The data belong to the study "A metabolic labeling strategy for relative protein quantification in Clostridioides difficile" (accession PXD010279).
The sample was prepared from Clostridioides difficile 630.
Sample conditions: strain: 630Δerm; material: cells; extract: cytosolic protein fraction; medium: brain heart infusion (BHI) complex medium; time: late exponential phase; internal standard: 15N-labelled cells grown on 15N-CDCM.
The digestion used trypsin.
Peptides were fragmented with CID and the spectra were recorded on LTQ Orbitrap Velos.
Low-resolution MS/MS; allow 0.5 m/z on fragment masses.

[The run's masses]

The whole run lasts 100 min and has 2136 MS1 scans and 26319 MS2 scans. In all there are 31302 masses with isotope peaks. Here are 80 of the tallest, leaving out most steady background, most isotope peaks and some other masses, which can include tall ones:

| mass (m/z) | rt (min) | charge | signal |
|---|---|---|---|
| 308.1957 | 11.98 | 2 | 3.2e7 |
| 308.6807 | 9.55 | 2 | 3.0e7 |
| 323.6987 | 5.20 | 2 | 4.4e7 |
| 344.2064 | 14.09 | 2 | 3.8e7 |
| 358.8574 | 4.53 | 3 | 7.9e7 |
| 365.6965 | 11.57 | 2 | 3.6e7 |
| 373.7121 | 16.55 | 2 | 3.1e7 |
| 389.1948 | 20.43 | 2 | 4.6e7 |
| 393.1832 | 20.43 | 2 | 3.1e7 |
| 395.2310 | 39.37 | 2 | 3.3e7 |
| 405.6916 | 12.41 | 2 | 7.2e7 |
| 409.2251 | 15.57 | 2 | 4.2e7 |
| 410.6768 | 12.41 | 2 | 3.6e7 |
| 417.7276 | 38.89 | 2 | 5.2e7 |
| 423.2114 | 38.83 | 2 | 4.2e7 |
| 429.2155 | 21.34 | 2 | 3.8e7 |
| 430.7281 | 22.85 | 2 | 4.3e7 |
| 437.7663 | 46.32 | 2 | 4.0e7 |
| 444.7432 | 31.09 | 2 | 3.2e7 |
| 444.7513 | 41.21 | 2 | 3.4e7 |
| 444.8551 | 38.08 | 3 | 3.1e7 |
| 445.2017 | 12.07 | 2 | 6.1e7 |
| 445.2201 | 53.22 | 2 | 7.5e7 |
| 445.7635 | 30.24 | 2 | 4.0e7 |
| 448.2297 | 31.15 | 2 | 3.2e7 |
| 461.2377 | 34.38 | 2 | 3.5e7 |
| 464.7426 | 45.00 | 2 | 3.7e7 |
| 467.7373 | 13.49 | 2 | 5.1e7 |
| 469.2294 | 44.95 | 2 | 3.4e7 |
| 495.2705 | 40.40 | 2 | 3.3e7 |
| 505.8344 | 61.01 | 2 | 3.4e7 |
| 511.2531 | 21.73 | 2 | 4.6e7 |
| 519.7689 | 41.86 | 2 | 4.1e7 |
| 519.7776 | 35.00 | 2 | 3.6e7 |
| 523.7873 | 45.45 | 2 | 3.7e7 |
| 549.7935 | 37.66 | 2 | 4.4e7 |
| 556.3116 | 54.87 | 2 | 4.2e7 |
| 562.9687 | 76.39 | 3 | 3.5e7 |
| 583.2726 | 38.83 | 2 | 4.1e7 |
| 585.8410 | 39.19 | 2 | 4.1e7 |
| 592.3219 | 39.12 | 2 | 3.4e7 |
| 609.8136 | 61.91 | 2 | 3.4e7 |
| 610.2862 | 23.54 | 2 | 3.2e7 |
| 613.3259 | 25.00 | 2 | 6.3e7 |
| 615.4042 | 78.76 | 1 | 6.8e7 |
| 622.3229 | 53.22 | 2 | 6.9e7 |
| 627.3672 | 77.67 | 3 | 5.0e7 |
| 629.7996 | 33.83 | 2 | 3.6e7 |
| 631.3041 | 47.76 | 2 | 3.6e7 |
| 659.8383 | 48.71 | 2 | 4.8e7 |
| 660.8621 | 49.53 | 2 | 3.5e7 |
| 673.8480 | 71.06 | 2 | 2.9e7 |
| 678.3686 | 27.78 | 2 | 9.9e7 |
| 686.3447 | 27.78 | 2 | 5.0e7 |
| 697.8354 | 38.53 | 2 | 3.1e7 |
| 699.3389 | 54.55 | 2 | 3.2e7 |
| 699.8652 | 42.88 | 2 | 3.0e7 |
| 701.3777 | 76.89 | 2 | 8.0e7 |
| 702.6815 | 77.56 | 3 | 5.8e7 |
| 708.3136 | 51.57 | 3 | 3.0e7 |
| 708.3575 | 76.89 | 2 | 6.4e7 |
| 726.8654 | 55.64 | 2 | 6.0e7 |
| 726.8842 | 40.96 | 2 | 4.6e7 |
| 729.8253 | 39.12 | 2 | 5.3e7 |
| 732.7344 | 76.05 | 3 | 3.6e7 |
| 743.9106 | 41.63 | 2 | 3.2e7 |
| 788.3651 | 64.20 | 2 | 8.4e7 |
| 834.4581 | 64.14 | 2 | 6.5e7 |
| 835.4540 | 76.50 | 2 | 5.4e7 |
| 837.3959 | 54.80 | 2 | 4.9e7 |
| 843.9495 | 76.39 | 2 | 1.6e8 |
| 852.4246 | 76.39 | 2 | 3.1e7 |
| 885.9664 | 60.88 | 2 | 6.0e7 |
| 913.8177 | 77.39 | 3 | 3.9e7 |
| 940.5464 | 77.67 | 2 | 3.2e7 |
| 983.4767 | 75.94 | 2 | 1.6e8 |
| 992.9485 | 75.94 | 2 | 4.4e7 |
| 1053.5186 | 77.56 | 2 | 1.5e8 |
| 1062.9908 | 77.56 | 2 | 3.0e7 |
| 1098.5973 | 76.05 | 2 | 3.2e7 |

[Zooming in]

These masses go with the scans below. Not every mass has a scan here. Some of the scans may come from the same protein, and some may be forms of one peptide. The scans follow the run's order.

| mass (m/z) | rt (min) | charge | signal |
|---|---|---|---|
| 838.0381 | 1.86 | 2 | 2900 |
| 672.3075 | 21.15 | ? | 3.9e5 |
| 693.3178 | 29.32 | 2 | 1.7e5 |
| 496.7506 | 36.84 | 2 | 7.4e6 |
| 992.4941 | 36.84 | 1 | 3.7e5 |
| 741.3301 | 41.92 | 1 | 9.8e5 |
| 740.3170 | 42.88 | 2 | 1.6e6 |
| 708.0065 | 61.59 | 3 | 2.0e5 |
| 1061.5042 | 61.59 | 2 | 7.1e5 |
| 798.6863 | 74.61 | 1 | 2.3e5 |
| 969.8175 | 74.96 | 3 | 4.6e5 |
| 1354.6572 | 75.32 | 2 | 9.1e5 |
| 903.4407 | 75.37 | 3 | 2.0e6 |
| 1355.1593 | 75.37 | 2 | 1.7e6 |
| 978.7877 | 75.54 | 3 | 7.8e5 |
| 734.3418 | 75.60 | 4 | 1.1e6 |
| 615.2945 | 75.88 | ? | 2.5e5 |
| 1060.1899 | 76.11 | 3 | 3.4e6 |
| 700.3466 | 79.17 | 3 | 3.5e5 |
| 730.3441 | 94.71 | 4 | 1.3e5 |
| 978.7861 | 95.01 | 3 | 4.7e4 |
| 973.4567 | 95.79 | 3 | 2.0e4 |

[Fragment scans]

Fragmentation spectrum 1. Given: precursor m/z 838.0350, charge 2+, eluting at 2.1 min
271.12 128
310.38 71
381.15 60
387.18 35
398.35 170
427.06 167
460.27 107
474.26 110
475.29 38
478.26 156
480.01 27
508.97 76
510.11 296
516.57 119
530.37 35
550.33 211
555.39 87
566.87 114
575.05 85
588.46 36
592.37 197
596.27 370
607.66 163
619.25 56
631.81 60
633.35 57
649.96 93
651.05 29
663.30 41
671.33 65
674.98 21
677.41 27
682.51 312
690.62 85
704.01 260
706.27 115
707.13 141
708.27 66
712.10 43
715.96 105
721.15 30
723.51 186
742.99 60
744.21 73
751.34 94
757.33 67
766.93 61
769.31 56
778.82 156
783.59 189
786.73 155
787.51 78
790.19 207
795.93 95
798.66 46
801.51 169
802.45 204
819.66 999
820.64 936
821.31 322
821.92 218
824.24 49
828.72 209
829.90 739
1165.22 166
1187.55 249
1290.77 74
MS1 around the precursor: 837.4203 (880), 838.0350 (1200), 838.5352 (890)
Best hit: no reliable match

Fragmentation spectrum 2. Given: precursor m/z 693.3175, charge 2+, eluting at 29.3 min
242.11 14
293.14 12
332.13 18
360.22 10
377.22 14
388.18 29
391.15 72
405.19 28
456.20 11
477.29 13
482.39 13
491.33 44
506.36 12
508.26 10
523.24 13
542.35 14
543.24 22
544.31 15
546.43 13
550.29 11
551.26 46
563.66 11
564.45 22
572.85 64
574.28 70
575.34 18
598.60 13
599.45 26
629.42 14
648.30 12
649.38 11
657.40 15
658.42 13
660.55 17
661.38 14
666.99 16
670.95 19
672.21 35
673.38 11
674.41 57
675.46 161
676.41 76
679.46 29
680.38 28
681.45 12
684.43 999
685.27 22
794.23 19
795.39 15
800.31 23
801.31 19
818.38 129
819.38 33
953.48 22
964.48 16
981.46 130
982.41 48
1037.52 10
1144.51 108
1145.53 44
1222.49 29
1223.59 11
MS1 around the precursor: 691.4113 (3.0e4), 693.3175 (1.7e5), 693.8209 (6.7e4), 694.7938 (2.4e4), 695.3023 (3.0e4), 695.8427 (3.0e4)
Best hit: QLYYEDNQNAK
Confidence: high, 90%
Other candidates: nothing close
What each peak is: {"y5": 574.28, "y7": 818.38, "y8": 981.46, "y8^2": 491.33, "y9": 1144.51, "y9^2": 572.85, "b3": 405.19, "y6-NH3": 672.21, "y7-H2O": 800.31, "b3-NH3": 388.18, "b4-NH3": 551.26, "b5-H2O": 679.46, "b10-NH3": 1222.49, "precursor-H2O^2": 684.43, "y5 iso1": 575.34, "y6-NH3 iso1": 673.38, "y7 iso1": 819.38, "y8 iso1": 982.41, "y9 iso1": 1145.53, "b10-NH3 iso1": 1223.59}

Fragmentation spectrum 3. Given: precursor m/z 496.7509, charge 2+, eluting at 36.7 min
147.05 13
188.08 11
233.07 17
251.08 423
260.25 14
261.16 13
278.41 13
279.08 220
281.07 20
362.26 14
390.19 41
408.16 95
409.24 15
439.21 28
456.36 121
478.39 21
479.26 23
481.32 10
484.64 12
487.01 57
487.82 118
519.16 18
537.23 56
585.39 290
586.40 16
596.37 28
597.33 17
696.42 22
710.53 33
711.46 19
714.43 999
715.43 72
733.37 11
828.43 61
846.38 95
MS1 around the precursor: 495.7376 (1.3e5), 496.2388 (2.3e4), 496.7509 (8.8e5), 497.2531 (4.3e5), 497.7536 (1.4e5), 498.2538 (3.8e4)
Best hit: DYEEPVIK
Confidence: very high, 99%
Other candidates: nothing close
What each peak is: {"y2": 260.25, "y4": 456.36, "y5": 585.39, "y6": 714.43, "b2": 279.08, "b3": 408.16, "b4": 537.23, "b6": 733.37, "b7": 846.38, "y6-H2O": 696.42, "b3-H2O": 390.19, "b4-H2O": 519.16, "b7-H2O": 828.43, "a2": 251.08, "precursor-H2O^2": 487.82, "b3 iso1": 409.24, "y5 iso1": 586.40}

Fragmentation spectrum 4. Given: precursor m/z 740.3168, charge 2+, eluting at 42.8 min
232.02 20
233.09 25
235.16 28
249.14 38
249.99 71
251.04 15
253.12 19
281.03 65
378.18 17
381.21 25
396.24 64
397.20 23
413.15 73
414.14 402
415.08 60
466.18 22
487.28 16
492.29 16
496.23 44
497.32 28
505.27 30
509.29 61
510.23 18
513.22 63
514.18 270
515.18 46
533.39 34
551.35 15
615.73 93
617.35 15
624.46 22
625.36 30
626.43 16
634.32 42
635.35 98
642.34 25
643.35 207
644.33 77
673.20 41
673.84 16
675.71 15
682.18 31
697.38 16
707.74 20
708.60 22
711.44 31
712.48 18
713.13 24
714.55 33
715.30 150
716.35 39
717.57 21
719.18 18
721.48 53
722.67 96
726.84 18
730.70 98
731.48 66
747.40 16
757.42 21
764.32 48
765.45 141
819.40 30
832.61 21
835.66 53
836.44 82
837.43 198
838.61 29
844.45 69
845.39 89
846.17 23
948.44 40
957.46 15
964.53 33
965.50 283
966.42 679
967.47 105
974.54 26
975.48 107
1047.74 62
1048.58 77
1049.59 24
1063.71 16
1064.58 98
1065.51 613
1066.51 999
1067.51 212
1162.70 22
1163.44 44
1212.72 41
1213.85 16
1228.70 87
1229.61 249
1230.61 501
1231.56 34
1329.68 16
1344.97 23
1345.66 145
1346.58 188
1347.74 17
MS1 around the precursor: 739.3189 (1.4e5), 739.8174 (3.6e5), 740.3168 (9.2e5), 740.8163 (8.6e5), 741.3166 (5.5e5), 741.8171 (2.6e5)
Best hit: no peptide assigned

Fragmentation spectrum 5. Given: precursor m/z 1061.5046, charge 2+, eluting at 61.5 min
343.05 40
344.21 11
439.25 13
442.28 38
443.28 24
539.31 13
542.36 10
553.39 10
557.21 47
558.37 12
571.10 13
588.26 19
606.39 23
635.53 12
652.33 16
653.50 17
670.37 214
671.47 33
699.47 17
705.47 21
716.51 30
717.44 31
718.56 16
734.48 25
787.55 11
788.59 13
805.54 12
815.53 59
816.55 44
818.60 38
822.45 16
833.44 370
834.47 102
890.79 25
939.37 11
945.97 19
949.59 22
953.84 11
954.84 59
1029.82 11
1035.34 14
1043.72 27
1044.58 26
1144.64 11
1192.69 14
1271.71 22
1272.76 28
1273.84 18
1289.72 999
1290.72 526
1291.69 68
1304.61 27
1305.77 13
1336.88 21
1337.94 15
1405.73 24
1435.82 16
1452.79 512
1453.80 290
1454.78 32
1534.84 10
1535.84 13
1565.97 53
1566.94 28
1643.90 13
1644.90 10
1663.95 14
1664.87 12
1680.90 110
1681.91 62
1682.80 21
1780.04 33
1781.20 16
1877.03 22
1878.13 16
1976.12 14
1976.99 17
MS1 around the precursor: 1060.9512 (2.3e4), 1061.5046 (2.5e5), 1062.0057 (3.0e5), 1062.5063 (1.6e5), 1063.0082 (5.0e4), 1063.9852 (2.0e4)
Best hit: DVQVDIYPENMTEENVVK
Confidence: very high, 99%
Other candidates: nothing close
What each peak is: {"y6": 717.44, "y7": 818.60, "y8": 949.59, "y11": 1289.72, "y12": 1452.79, "y13": 1565.97, "y14": 1680.90, "y15": 1780.04, "y15^2": 890.79, "b4": 442.28, "b5": 557.21, "b6": 670.37, "b7": 833.44, "b11": 1304.61, "b12": 1405.73, "b16": 1877.03, "y11-H2O": 1271.71, "y11-NH3": 1272.76, "b7-H2O": 815.53, "b5 iso1": 558.37, "b6 iso1": 671.47, "y6 iso1": 718.56, "b7 iso1": 834.47, "y11-NH3 iso1": 1273.84, "y11 iso1": 1290.72, "b11 iso1": 1305.77, "y12 iso1": 1453.80, "y13 iso1": 1566.94, "y14 iso1": 1681.91, "y15 iso1": 1781.20, "b16 iso1": 1878.13}

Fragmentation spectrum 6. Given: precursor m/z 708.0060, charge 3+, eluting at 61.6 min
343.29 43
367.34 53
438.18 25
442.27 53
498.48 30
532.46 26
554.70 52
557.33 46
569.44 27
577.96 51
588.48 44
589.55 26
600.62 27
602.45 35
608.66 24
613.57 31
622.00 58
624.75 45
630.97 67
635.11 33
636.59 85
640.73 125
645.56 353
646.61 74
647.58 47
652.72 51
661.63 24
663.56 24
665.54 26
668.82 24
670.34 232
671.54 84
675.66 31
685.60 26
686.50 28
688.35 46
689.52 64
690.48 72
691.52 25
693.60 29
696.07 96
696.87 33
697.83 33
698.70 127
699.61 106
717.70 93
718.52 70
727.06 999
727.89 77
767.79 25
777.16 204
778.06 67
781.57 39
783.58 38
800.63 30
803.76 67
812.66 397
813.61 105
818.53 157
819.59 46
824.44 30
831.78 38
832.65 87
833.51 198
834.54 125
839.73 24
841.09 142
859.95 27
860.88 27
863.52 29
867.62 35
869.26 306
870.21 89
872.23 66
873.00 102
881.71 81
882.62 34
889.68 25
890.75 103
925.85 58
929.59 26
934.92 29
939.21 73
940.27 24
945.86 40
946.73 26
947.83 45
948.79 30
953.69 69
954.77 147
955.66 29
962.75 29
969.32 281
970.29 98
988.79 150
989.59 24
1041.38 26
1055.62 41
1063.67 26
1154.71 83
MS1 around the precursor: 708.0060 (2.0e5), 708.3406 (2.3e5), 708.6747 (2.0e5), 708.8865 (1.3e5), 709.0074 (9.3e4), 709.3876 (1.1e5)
Same neutral mass as scan 5, at another charge and at about the same time. Shared peaks include that scan's b5, b6, b7, y7 and y15^2.
Best hit: DVQVDIYPENMTEENVVK
Confidence: very high, 99%
Other candidates: nothing close
What each peak is: {"y7": 818.53, "y9": 1063.67, "y11^2": 645.56, "y12^2": 727.06, "y14^2": 841.09, "y15^2": 890.75, "y16^2": 954.77, "b3": 343.29, "b5": 557.33, "b6": 670.34, "b7": 833.51, "b17^2": 988.79, "y11-H2O^2": 636.59, "y15-H2O^2": 881.71, "y7 iso1": 819.59, "b7 iso1": 834.54}

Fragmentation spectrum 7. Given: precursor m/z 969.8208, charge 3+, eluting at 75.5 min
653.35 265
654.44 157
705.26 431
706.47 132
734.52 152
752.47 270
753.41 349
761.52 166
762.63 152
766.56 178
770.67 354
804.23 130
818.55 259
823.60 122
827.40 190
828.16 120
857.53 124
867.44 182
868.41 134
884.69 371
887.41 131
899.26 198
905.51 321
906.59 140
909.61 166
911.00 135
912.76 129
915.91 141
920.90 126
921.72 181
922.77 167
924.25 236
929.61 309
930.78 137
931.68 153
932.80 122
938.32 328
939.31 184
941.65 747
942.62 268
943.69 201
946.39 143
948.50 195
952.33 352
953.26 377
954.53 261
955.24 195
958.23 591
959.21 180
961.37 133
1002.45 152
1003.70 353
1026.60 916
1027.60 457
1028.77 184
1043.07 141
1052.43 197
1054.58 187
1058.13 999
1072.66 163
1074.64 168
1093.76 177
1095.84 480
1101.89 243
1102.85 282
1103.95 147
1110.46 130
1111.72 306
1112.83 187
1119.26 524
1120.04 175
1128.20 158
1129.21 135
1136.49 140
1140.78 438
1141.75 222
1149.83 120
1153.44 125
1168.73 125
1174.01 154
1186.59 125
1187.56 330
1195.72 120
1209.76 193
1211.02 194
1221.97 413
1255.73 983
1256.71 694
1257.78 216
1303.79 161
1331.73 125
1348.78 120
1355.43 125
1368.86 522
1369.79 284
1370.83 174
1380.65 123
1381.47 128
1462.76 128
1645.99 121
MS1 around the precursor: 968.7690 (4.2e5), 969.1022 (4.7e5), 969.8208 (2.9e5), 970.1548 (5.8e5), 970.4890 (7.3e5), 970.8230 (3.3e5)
Best hit: AKGYDGISIQQTNYIDNPYIYETLK
Confidence: very high, 99%
Other candidates: nothing close
What each peak is: {"y5": 653.35, "y7": 929.61, "y8": 1026.60, "y9": 1140.78, "y10": 1255.73, "y11": 1368.86, "y13": 1645.99, "y13^2": 823.60, "y15^2": 938.32, "y20^2": 1187.56, "b7": 705.26, "b9": 905.51, "b14^2": 770.67, "b16^2": 884.69, "b17^2": 941.65, "b20^2": 1128.20, "b21^2": 1209.76, "b24^2": 1381.47, "b20-H2O^2": 1119.26, "y6 or y12^2": 766.56, "b9 iso1": 906.59, "y7 iso1": 930.78, "y8 iso1": 1027.60, "y9 iso1": 1141.75, "y10 iso1": 1256.71, "y11 iso1": 1369.79}

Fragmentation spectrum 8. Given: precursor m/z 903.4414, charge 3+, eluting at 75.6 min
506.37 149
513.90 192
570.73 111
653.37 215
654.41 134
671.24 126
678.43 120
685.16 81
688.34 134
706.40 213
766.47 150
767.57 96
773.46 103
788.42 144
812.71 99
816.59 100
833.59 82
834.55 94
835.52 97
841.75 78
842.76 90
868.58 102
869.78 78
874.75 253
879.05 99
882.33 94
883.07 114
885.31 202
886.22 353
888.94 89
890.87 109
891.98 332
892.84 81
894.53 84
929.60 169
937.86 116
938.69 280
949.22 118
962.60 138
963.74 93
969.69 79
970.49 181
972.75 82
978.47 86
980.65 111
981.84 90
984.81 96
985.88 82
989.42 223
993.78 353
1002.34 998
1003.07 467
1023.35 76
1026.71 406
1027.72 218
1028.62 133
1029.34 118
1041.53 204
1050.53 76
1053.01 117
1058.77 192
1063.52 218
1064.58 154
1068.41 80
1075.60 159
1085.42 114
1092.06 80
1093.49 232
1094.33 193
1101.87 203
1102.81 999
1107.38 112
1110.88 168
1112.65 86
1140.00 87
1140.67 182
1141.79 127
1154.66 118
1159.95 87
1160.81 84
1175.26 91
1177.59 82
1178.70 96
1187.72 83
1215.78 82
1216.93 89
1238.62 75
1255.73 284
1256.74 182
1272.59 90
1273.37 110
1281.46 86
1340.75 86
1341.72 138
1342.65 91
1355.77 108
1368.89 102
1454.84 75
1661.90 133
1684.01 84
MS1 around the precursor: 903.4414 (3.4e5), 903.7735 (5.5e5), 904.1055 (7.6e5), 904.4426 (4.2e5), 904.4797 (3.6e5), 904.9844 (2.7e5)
Relative to scan 7, this peptide measures about 199.14 Da lighter. Recurring here: scan 7's y5, y7, y8, y9 and y10. Shifted by that mass, divided by the ion's charge: scan 7's b7 to 506.37 (b5 here), b9 to 706.40 (b7 here), b17^2 to 841.75 (b15^2 here).
Best hit: GYDGISIQQTNYIDNPYIYETLK
Confidence: very high, 99%
Other candidates: nothing close
What each peak is: {"y5": 653.37, "y6": 766.47, "y7": 929.60, "y8": 1026.71, "y9": 1140.67, "y10": 1255.73, "y11^2": 685.16, "y16^2": 1002.34, "y17^2": 1058.77, "b5": 506.37, "b7": 706.40, "b8": 834.55, "b9": 962.60, "b10": 1063.52, "b11": 1177.59, "b12": 1340.75, "b15^2": 841.75, "y10-NH3": 1238.62, "b7-H2O": 688.34, "a7": 678.43, "y6 iso1": 767.57, "b9 iso1": 963.74, "y8 iso1": 1027.72, "b10 iso1": 1064.58, "y9 iso1": 1141.79, "y10 iso1": 1256.74}

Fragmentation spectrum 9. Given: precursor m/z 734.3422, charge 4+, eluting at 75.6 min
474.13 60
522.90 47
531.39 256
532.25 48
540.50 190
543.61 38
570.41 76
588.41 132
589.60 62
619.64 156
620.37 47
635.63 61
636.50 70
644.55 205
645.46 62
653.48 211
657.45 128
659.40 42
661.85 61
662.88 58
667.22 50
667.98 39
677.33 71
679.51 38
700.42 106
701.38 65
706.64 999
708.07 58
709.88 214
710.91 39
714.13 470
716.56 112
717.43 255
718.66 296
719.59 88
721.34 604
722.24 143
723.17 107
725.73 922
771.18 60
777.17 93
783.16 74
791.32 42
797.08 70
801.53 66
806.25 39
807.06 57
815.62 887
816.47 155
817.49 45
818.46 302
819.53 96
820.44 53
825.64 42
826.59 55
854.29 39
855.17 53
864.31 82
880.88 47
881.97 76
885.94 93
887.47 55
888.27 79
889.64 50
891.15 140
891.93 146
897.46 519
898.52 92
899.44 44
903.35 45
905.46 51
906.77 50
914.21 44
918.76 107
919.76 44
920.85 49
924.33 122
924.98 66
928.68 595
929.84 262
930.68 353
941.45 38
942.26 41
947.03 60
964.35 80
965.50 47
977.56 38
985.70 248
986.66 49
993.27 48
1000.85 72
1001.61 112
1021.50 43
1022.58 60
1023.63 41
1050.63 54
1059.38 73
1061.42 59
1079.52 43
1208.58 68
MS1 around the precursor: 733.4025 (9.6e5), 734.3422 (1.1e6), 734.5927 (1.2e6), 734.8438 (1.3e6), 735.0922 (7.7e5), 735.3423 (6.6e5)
Best hit: WSEEHKDVQVDIYPENM[Oxidation]TEENVVK
Confidence: very high, 99%
Other candidates: nothing close
What each peak is: {"y5": 588.41, "y6": 717.43, "y7": 818.46, "y9": 1079.52, "y9^2": 540.50, "y10": 1208.58, "y11^2": 653.48, "b13^2": 815.62, "b15^2": 928.68, "b16^2": 985.70, "b16^3": 657.45, "b17^3": 706.64, "b22^3": 897.46, "b15^3 or b10^2": 619.64, "b14^2 or b21^3": 864.31, "y5 iso1": 589.60, "y7 iso1": 819.53}

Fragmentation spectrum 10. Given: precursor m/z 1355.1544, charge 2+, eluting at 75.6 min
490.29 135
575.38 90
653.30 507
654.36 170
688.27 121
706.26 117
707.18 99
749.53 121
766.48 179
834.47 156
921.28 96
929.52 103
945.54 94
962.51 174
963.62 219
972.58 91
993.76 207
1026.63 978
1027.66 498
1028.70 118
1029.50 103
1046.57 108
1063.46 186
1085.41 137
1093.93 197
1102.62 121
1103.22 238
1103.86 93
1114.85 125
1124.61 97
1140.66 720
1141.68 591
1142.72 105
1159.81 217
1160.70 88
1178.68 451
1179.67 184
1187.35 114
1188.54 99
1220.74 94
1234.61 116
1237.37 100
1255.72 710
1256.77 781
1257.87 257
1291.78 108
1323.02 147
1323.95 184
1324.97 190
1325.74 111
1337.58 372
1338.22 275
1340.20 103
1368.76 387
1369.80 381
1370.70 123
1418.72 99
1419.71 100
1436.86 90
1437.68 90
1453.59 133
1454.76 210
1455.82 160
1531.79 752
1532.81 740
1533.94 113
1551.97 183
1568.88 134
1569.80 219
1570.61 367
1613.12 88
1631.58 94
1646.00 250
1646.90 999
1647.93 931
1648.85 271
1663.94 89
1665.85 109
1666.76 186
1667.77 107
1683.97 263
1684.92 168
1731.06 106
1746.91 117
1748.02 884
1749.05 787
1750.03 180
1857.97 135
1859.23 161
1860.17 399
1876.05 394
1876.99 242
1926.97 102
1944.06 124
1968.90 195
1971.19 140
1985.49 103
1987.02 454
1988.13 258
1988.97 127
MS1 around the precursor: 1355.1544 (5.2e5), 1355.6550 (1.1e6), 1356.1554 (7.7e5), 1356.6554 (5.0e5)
Compared with scan 8, this peptide measures about 0.99 Da heavier. Recurring here: scan 8's b9, b10, y5, y6, y7, y8, y9 and y10.
Best hit: GYDGISIQQTN[Deamidated]YIDNPYIYETLK
Confidence: high, 95%
Other candidates: nothing close
What each peak is: {"y4": 490.29, "y5": 653.30, "y6": 766.48, "y7": 929.52, "y8": 1026.63, "y9": 1140.66, "y10": 1255.72, "y11": 1368.76, "y12": 1531.79, "y13": 1646.90, "y14": 1748.02, "y15": 1876.05, "y18^2": 1102.62, "b7": 706.26, "b8": 834.47, "b9": 962.51, "b10": 1063.46, "b11": 1178.68, "b13": 1454.76, "b14": 1569.80, "b15": 1683.97, "b17": 1944.06, "y6-NH3": 749.53, "y15-H2O": 1857.97, "b6-H2O": 575.38, "b9-NH3": 945.54, "b10-NH3": 1046.57, "b13-H2O": 1436.86, "b13-NH3": 1437.68, "b15-H2O": 1665.85, "b15-NH3": 1666.76, "b17-NH3": 1926.97, "y5 iso1": 654.36, "y8 iso1": 1027.66, "y9 iso1": 1141.68, "b11 iso1": 1179.67, "y11 iso1": 1369.80, "b13 iso1": 1455.82, "y12 iso1": 1532.81, "y13 iso1": 1647.93, "b15-NH3 iso1": 1667.77, "b15 iso1": 1684.92, "y14 iso1": 1749.05, "y15 iso1": 1876.99}

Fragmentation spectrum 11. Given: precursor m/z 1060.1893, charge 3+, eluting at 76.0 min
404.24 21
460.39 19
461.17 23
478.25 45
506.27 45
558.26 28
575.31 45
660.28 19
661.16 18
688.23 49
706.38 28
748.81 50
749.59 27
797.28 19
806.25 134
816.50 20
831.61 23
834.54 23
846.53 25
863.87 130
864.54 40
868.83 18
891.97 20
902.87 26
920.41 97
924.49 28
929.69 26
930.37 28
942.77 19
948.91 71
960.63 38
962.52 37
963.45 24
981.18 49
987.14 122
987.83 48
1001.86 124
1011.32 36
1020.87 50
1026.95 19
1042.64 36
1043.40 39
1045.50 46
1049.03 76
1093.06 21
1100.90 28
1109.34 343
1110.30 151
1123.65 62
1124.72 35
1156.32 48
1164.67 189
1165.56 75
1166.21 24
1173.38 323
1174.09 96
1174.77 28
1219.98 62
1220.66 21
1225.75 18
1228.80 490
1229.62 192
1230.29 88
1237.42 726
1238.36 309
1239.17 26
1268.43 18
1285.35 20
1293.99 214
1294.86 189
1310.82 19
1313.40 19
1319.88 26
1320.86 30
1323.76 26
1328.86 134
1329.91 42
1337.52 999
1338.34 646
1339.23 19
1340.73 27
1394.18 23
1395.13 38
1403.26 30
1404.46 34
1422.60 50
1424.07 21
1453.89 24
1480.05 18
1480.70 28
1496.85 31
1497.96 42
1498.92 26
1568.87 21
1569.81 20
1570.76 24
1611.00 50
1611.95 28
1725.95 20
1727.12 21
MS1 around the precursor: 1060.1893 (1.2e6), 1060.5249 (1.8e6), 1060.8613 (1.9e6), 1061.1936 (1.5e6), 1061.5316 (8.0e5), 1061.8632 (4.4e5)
Relative to scan 8, the neutral mass is about 470.24 Da heavier. Recurring here: that scan's b5, b7, b8, b9 and b12. Moved by the same mass, divided by the ion's charge: scan 8's y5 to 1123.65 (y10 here), y8 to 1496.85 (y13 here), y9 to 1611.00 (y14 here), y10 to 1725.95 (y15 here), y11^2 to 920.41 (y16^2 here).
Best hit: GYDGISIQQTNYIDNPYIYETLKDAGVK
Confidence: very high, 99%
Other candidates: nothing close
What each peak is: {"y8": 831.61, "y9": 960.63, "y10": 1123.65, "y13": 1496.85, "y14": 1611.00, "y14^2": 806.25, "y15": 1725.95, "y15^2": 863.87, "y16^2": 920.41, "y17^2": 1001.86, "y19^2": 1109.34, "y20^2": 1173.38, "y21^2": 1237.42, "y22^2": 1293.99, "y23^2": 1337.52, "y26^3": 987.14, "b5": 506.27, "b7": 706.38, "b8": 834.54, "b9": 962.52, "b12": 1340.73, "b13": 1453.89, "b14": 1568.87, "b24^2": 1403.26, "b6-H2O": 575.31, "b10-H2O": 1045.50, "b9 iso1": 963.45, "y10 iso1": 1124.72, "b14 iso1": 1569.81, "y14 iso1": 1611.95, "y15 iso1": 1727.12}

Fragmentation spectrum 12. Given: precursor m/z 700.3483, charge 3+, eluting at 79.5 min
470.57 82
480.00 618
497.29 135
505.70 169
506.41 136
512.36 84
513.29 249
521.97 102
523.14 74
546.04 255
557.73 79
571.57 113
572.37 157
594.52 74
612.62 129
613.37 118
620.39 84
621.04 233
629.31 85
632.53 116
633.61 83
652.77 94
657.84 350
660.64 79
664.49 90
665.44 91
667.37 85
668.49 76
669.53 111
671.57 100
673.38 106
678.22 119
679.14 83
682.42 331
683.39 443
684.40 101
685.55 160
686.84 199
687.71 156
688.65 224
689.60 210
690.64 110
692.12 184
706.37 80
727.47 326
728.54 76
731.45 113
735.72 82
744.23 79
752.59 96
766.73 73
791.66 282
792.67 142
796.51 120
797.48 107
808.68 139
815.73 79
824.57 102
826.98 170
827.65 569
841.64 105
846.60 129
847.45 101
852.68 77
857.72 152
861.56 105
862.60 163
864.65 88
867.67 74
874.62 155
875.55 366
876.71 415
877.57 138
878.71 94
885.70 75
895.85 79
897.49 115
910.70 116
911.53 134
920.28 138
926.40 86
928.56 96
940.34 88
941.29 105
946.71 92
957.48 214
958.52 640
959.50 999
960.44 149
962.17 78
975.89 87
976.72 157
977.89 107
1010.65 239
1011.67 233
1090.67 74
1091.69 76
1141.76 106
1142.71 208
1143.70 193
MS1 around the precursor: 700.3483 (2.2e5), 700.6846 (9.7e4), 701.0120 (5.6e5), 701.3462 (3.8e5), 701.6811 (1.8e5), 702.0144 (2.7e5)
Best hit: unidentified

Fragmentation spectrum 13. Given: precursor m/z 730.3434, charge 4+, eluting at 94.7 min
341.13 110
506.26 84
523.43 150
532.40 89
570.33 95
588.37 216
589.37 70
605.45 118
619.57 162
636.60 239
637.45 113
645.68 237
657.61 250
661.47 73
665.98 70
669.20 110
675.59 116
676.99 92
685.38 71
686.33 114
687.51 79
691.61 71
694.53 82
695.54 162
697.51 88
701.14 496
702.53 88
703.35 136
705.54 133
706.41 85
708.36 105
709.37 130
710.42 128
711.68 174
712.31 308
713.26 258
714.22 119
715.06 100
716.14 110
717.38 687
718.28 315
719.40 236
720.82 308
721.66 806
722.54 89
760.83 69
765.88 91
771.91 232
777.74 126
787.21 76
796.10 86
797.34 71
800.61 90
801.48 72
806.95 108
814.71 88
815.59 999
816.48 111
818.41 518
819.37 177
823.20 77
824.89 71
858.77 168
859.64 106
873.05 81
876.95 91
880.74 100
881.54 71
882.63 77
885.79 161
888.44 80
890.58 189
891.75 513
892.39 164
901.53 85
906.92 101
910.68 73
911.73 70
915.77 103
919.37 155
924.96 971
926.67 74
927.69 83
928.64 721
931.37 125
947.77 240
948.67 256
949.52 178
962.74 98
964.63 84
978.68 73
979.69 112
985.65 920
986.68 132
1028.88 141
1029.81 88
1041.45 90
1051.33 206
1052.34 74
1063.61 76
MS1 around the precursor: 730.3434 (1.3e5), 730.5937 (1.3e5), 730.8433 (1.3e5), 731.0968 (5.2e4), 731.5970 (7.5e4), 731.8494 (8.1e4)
Relative to scan 9, the neutral mass is about 16.00 Da lighter. Shared peaks include that scan's b13^2, b15^2, b16^2, y5, y6 and y7. Moved by the same mass, divided by the ion's charge: scan 9's b17^3 to 701.14, b22^3 to 891.75, y9 to 1063.61.
Best hit: WSEEHKDVQVDIYPENMTEENVVK
Confidence: very high, 99%
Other candidates: nothing close
What each peak is: {"y5": 588.37, "y6": 717.38, "y7": 818.41, "y9": 1063.61, "y15^2": 890.58, "b5": 669.20, "b13^2": 815.59, "b15^2": 928.64, "b16^2": 985.65, "b17^2": 1051.33, "b17^3": 701.14, "b22^3": 891.75, "b23^3": 924.96, "b4 or y9^2": 532.40, "y5 iso1": 589.37, "y6 iso1": 718.28, "y7 iso1": 819.37}

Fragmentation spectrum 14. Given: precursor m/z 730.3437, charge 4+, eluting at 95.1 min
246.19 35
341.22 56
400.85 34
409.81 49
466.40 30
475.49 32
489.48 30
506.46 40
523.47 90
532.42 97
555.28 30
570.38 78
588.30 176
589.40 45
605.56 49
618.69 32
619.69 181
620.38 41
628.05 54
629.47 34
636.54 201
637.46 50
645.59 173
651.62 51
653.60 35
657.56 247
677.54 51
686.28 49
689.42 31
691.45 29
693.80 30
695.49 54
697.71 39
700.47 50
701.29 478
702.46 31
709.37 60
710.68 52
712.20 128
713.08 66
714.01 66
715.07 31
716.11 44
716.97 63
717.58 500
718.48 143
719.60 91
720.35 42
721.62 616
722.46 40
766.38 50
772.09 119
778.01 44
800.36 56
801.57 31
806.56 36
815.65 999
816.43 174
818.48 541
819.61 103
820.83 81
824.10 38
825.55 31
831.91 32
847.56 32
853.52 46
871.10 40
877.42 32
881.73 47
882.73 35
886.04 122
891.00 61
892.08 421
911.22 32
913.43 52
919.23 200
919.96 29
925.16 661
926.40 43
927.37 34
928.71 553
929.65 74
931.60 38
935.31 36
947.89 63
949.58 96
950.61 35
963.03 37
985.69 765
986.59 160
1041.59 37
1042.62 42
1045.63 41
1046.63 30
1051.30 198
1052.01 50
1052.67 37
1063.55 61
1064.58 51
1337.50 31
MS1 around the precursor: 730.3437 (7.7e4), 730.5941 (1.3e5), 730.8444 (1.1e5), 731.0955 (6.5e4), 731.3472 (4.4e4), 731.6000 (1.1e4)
The same precursor as scan 13 and at about the same time. Shared peaks include that scan's b17^2, b17^3, b22^3, b23^3, y5, y6, y7 and y9.
Best hit: WSEEHKDVQVDIYPENMTEENVVK
Confidence: very high, 99%
Other candidates: nothing close
What each peak is: {"y5": 588.30, "y6": 717.58, "y7": 818.48, "y8": 949.58, "y9": 1063.55, "y11^2": 645.59, "b13^2": 815.65, "b15^2": 928.71, "b16^2": 985.69, "b16^3": 657.56, "b17^2": 1051.30, "b17^3": 701.29, "b22^3": 892.08, "b23^3": 925.16, "y9-H2O": 1045.63, "b4 or y9^2": 532.42, "b15^3 or b10^2": 619.69, "y5 iso1": 589.40, "y6 iso1": 718.48, "y7 iso1": 819.61, "y8 iso1": 950.61, "y9 iso1": 1064.58}

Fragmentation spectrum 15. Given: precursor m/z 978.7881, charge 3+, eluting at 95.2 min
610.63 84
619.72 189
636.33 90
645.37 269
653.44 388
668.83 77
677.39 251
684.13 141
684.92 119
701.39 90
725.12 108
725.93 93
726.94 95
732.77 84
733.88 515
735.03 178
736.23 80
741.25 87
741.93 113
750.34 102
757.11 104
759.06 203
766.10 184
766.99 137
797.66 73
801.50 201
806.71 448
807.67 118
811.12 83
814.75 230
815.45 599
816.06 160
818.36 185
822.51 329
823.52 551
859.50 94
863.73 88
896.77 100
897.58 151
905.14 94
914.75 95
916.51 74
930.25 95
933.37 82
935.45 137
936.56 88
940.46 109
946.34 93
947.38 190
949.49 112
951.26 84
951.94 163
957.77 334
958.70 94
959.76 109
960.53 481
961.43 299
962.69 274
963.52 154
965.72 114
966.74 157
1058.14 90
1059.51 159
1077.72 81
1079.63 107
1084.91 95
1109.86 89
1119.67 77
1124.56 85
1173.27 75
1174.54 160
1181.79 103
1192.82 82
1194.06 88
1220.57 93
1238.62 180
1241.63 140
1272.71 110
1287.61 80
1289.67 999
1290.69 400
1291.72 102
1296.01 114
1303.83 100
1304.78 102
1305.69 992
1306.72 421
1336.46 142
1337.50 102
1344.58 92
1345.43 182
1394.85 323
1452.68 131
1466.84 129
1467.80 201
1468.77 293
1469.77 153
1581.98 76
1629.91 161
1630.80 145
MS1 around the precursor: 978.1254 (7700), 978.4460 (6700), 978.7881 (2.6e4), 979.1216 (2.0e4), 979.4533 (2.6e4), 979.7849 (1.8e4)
Same neutral mass as scan 9, at another charge, but 20 min later. Recurring here: that scan's b13^2, y7, y9 and y11^2.
Best hit: WSEEHKDVQVDIYPENM[Oxidation]TEENVVK
Confidence: very high, 99%
Other candidates: nothing close
What each peak is: {"y7": 818.36, "y8": 965.72, "y9": 1079.63, "y11": 1305.69, "y11^2": 653.44, "y12": 1468.77, "y13": 1581.98, "y16^2": 962.69, "b6": 797.66, "b11^2": 677.39, "b12": 1466.84, "b12^2": 733.88, "b13": 1629.91, "b13^2": 815.45, "b18^2": 1109.86, "b22^2": 1345.43, "b23^2": 1394.85, "b13-H2O^2": 806.71, "b10 or b20^2": 1238.62, "y11 iso1": 1306.72, "y12 iso1": 1469.77, "b13 iso1": 1630.80}

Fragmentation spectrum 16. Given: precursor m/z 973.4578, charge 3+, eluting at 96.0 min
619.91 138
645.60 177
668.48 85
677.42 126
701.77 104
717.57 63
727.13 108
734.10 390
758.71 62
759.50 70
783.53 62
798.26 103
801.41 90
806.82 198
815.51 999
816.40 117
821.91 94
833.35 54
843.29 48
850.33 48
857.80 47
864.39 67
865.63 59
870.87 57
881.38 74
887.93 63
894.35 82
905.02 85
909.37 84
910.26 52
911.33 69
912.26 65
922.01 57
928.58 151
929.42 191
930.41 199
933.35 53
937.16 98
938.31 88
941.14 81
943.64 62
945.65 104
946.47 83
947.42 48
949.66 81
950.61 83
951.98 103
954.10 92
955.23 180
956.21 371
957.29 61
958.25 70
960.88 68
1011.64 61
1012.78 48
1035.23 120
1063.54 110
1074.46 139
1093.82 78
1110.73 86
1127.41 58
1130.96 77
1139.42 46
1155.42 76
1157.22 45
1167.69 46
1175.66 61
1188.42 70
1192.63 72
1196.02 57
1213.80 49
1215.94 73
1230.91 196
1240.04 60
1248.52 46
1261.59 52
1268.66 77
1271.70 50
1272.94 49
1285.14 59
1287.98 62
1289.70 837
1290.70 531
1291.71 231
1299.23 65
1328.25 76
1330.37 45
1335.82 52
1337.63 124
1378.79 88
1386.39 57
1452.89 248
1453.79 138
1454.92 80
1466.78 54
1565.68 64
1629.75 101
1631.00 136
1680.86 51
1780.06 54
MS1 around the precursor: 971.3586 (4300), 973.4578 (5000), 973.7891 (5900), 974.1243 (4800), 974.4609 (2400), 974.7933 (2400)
Same neutral mass as scan 14, at another charge. Recurring here: that scan's b13^2, b15^2, y6, y8, y9 and y11^2.
Best hit: WSEEHKDVQVDIYPENMTEENVVK
Confidence: very high, 99%
Other candidates: nothing close
What each peak is: {"y6": 717.57, "y8": 949.66, "y9": 1063.54, "y10": 1192.63, "y11": 1289.70, "y11^2": 645.60, "y12": 1452.89, "y12^2": 727.13, "y13": 1565.68, "y13^2": 783.53, "y14": 1680.86, "y15": 1780.06, "b8": 1011.64, "b10^2": 619.91, "b11^2": 677.42, "b12": 1466.78, "b12^2": 734.10, "b13": 1629.75, "b13^2": 815.51, "b15^2": 928.58, "b20^2": 1230.91, "y7-NH3": 801.41, "y11-H2O": 1271.70, "y16-H2O^2": 945.65, "b7-H2O": 894.35, "b8 iso1": 1012.78, "y11 iso1": 1290.70, "y12 iso1": 1453.79}

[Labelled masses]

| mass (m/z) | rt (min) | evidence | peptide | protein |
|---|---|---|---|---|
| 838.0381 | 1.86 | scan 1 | no label | - |
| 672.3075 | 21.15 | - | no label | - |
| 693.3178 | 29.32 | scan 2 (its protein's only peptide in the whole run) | QLYYEDNQNAK | xylR (rests on one peptide) |
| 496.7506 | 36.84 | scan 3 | DYEEPVIK | ldhA |
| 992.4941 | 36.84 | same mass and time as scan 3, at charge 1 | DYEEPVIK | ldhA |
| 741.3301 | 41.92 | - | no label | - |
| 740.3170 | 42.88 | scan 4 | no label | - |
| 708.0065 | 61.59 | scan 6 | DVQVDIYPENMTEENVVK | ldhA |
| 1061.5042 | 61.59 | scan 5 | DVQVDIYPENMTEENVVK | ldhA |
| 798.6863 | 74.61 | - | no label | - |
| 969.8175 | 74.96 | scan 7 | AKGYDGISIQQTNYIDNPYIYETLK | ldhA |
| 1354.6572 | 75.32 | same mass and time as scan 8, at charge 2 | GYDGISIQQTNYIDNPYIYETLK | ldhA |
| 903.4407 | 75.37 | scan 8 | GYDGISIQQTNYIDNPYIYETLK | ldhA |
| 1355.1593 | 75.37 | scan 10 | GYDGISIQQTN[Deamidated]YIDNPYIYETLK | ldhA |
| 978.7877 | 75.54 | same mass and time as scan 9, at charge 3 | WSEEHKDVQVDIYPENM[Oxidation]TEENVVK | ldhA |
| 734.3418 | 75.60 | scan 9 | WSEEHKDVQVDIYPENM[Oxidation]TEENVVK | ldhA |
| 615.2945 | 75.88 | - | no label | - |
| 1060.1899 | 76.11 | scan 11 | GYDGISIQQTNYIDNPYIYETLKDAGVK | ldhA |
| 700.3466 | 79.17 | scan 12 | no label | - |
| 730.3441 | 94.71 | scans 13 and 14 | WSEEHKDVQVDIYPENMTEENVVK | ldhA |
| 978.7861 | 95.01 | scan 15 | WSEEHKDVQVDIYPENM[Oxidation]TEENVVK | ldhA |
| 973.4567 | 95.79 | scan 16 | WSEEHKDVQVDIYPENMTEENVVK | ldhA |

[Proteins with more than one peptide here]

- Scans 3, 5, 6, 7, 8, 9, 10, 11, 13, 14, 15 and 16: 6 peptides of D-2-hydroxyacid dehydrogenase (NAD(+)) (ldhA, Q5U922). These scans cover residues 10-17 and 19-72 of its 332 residues.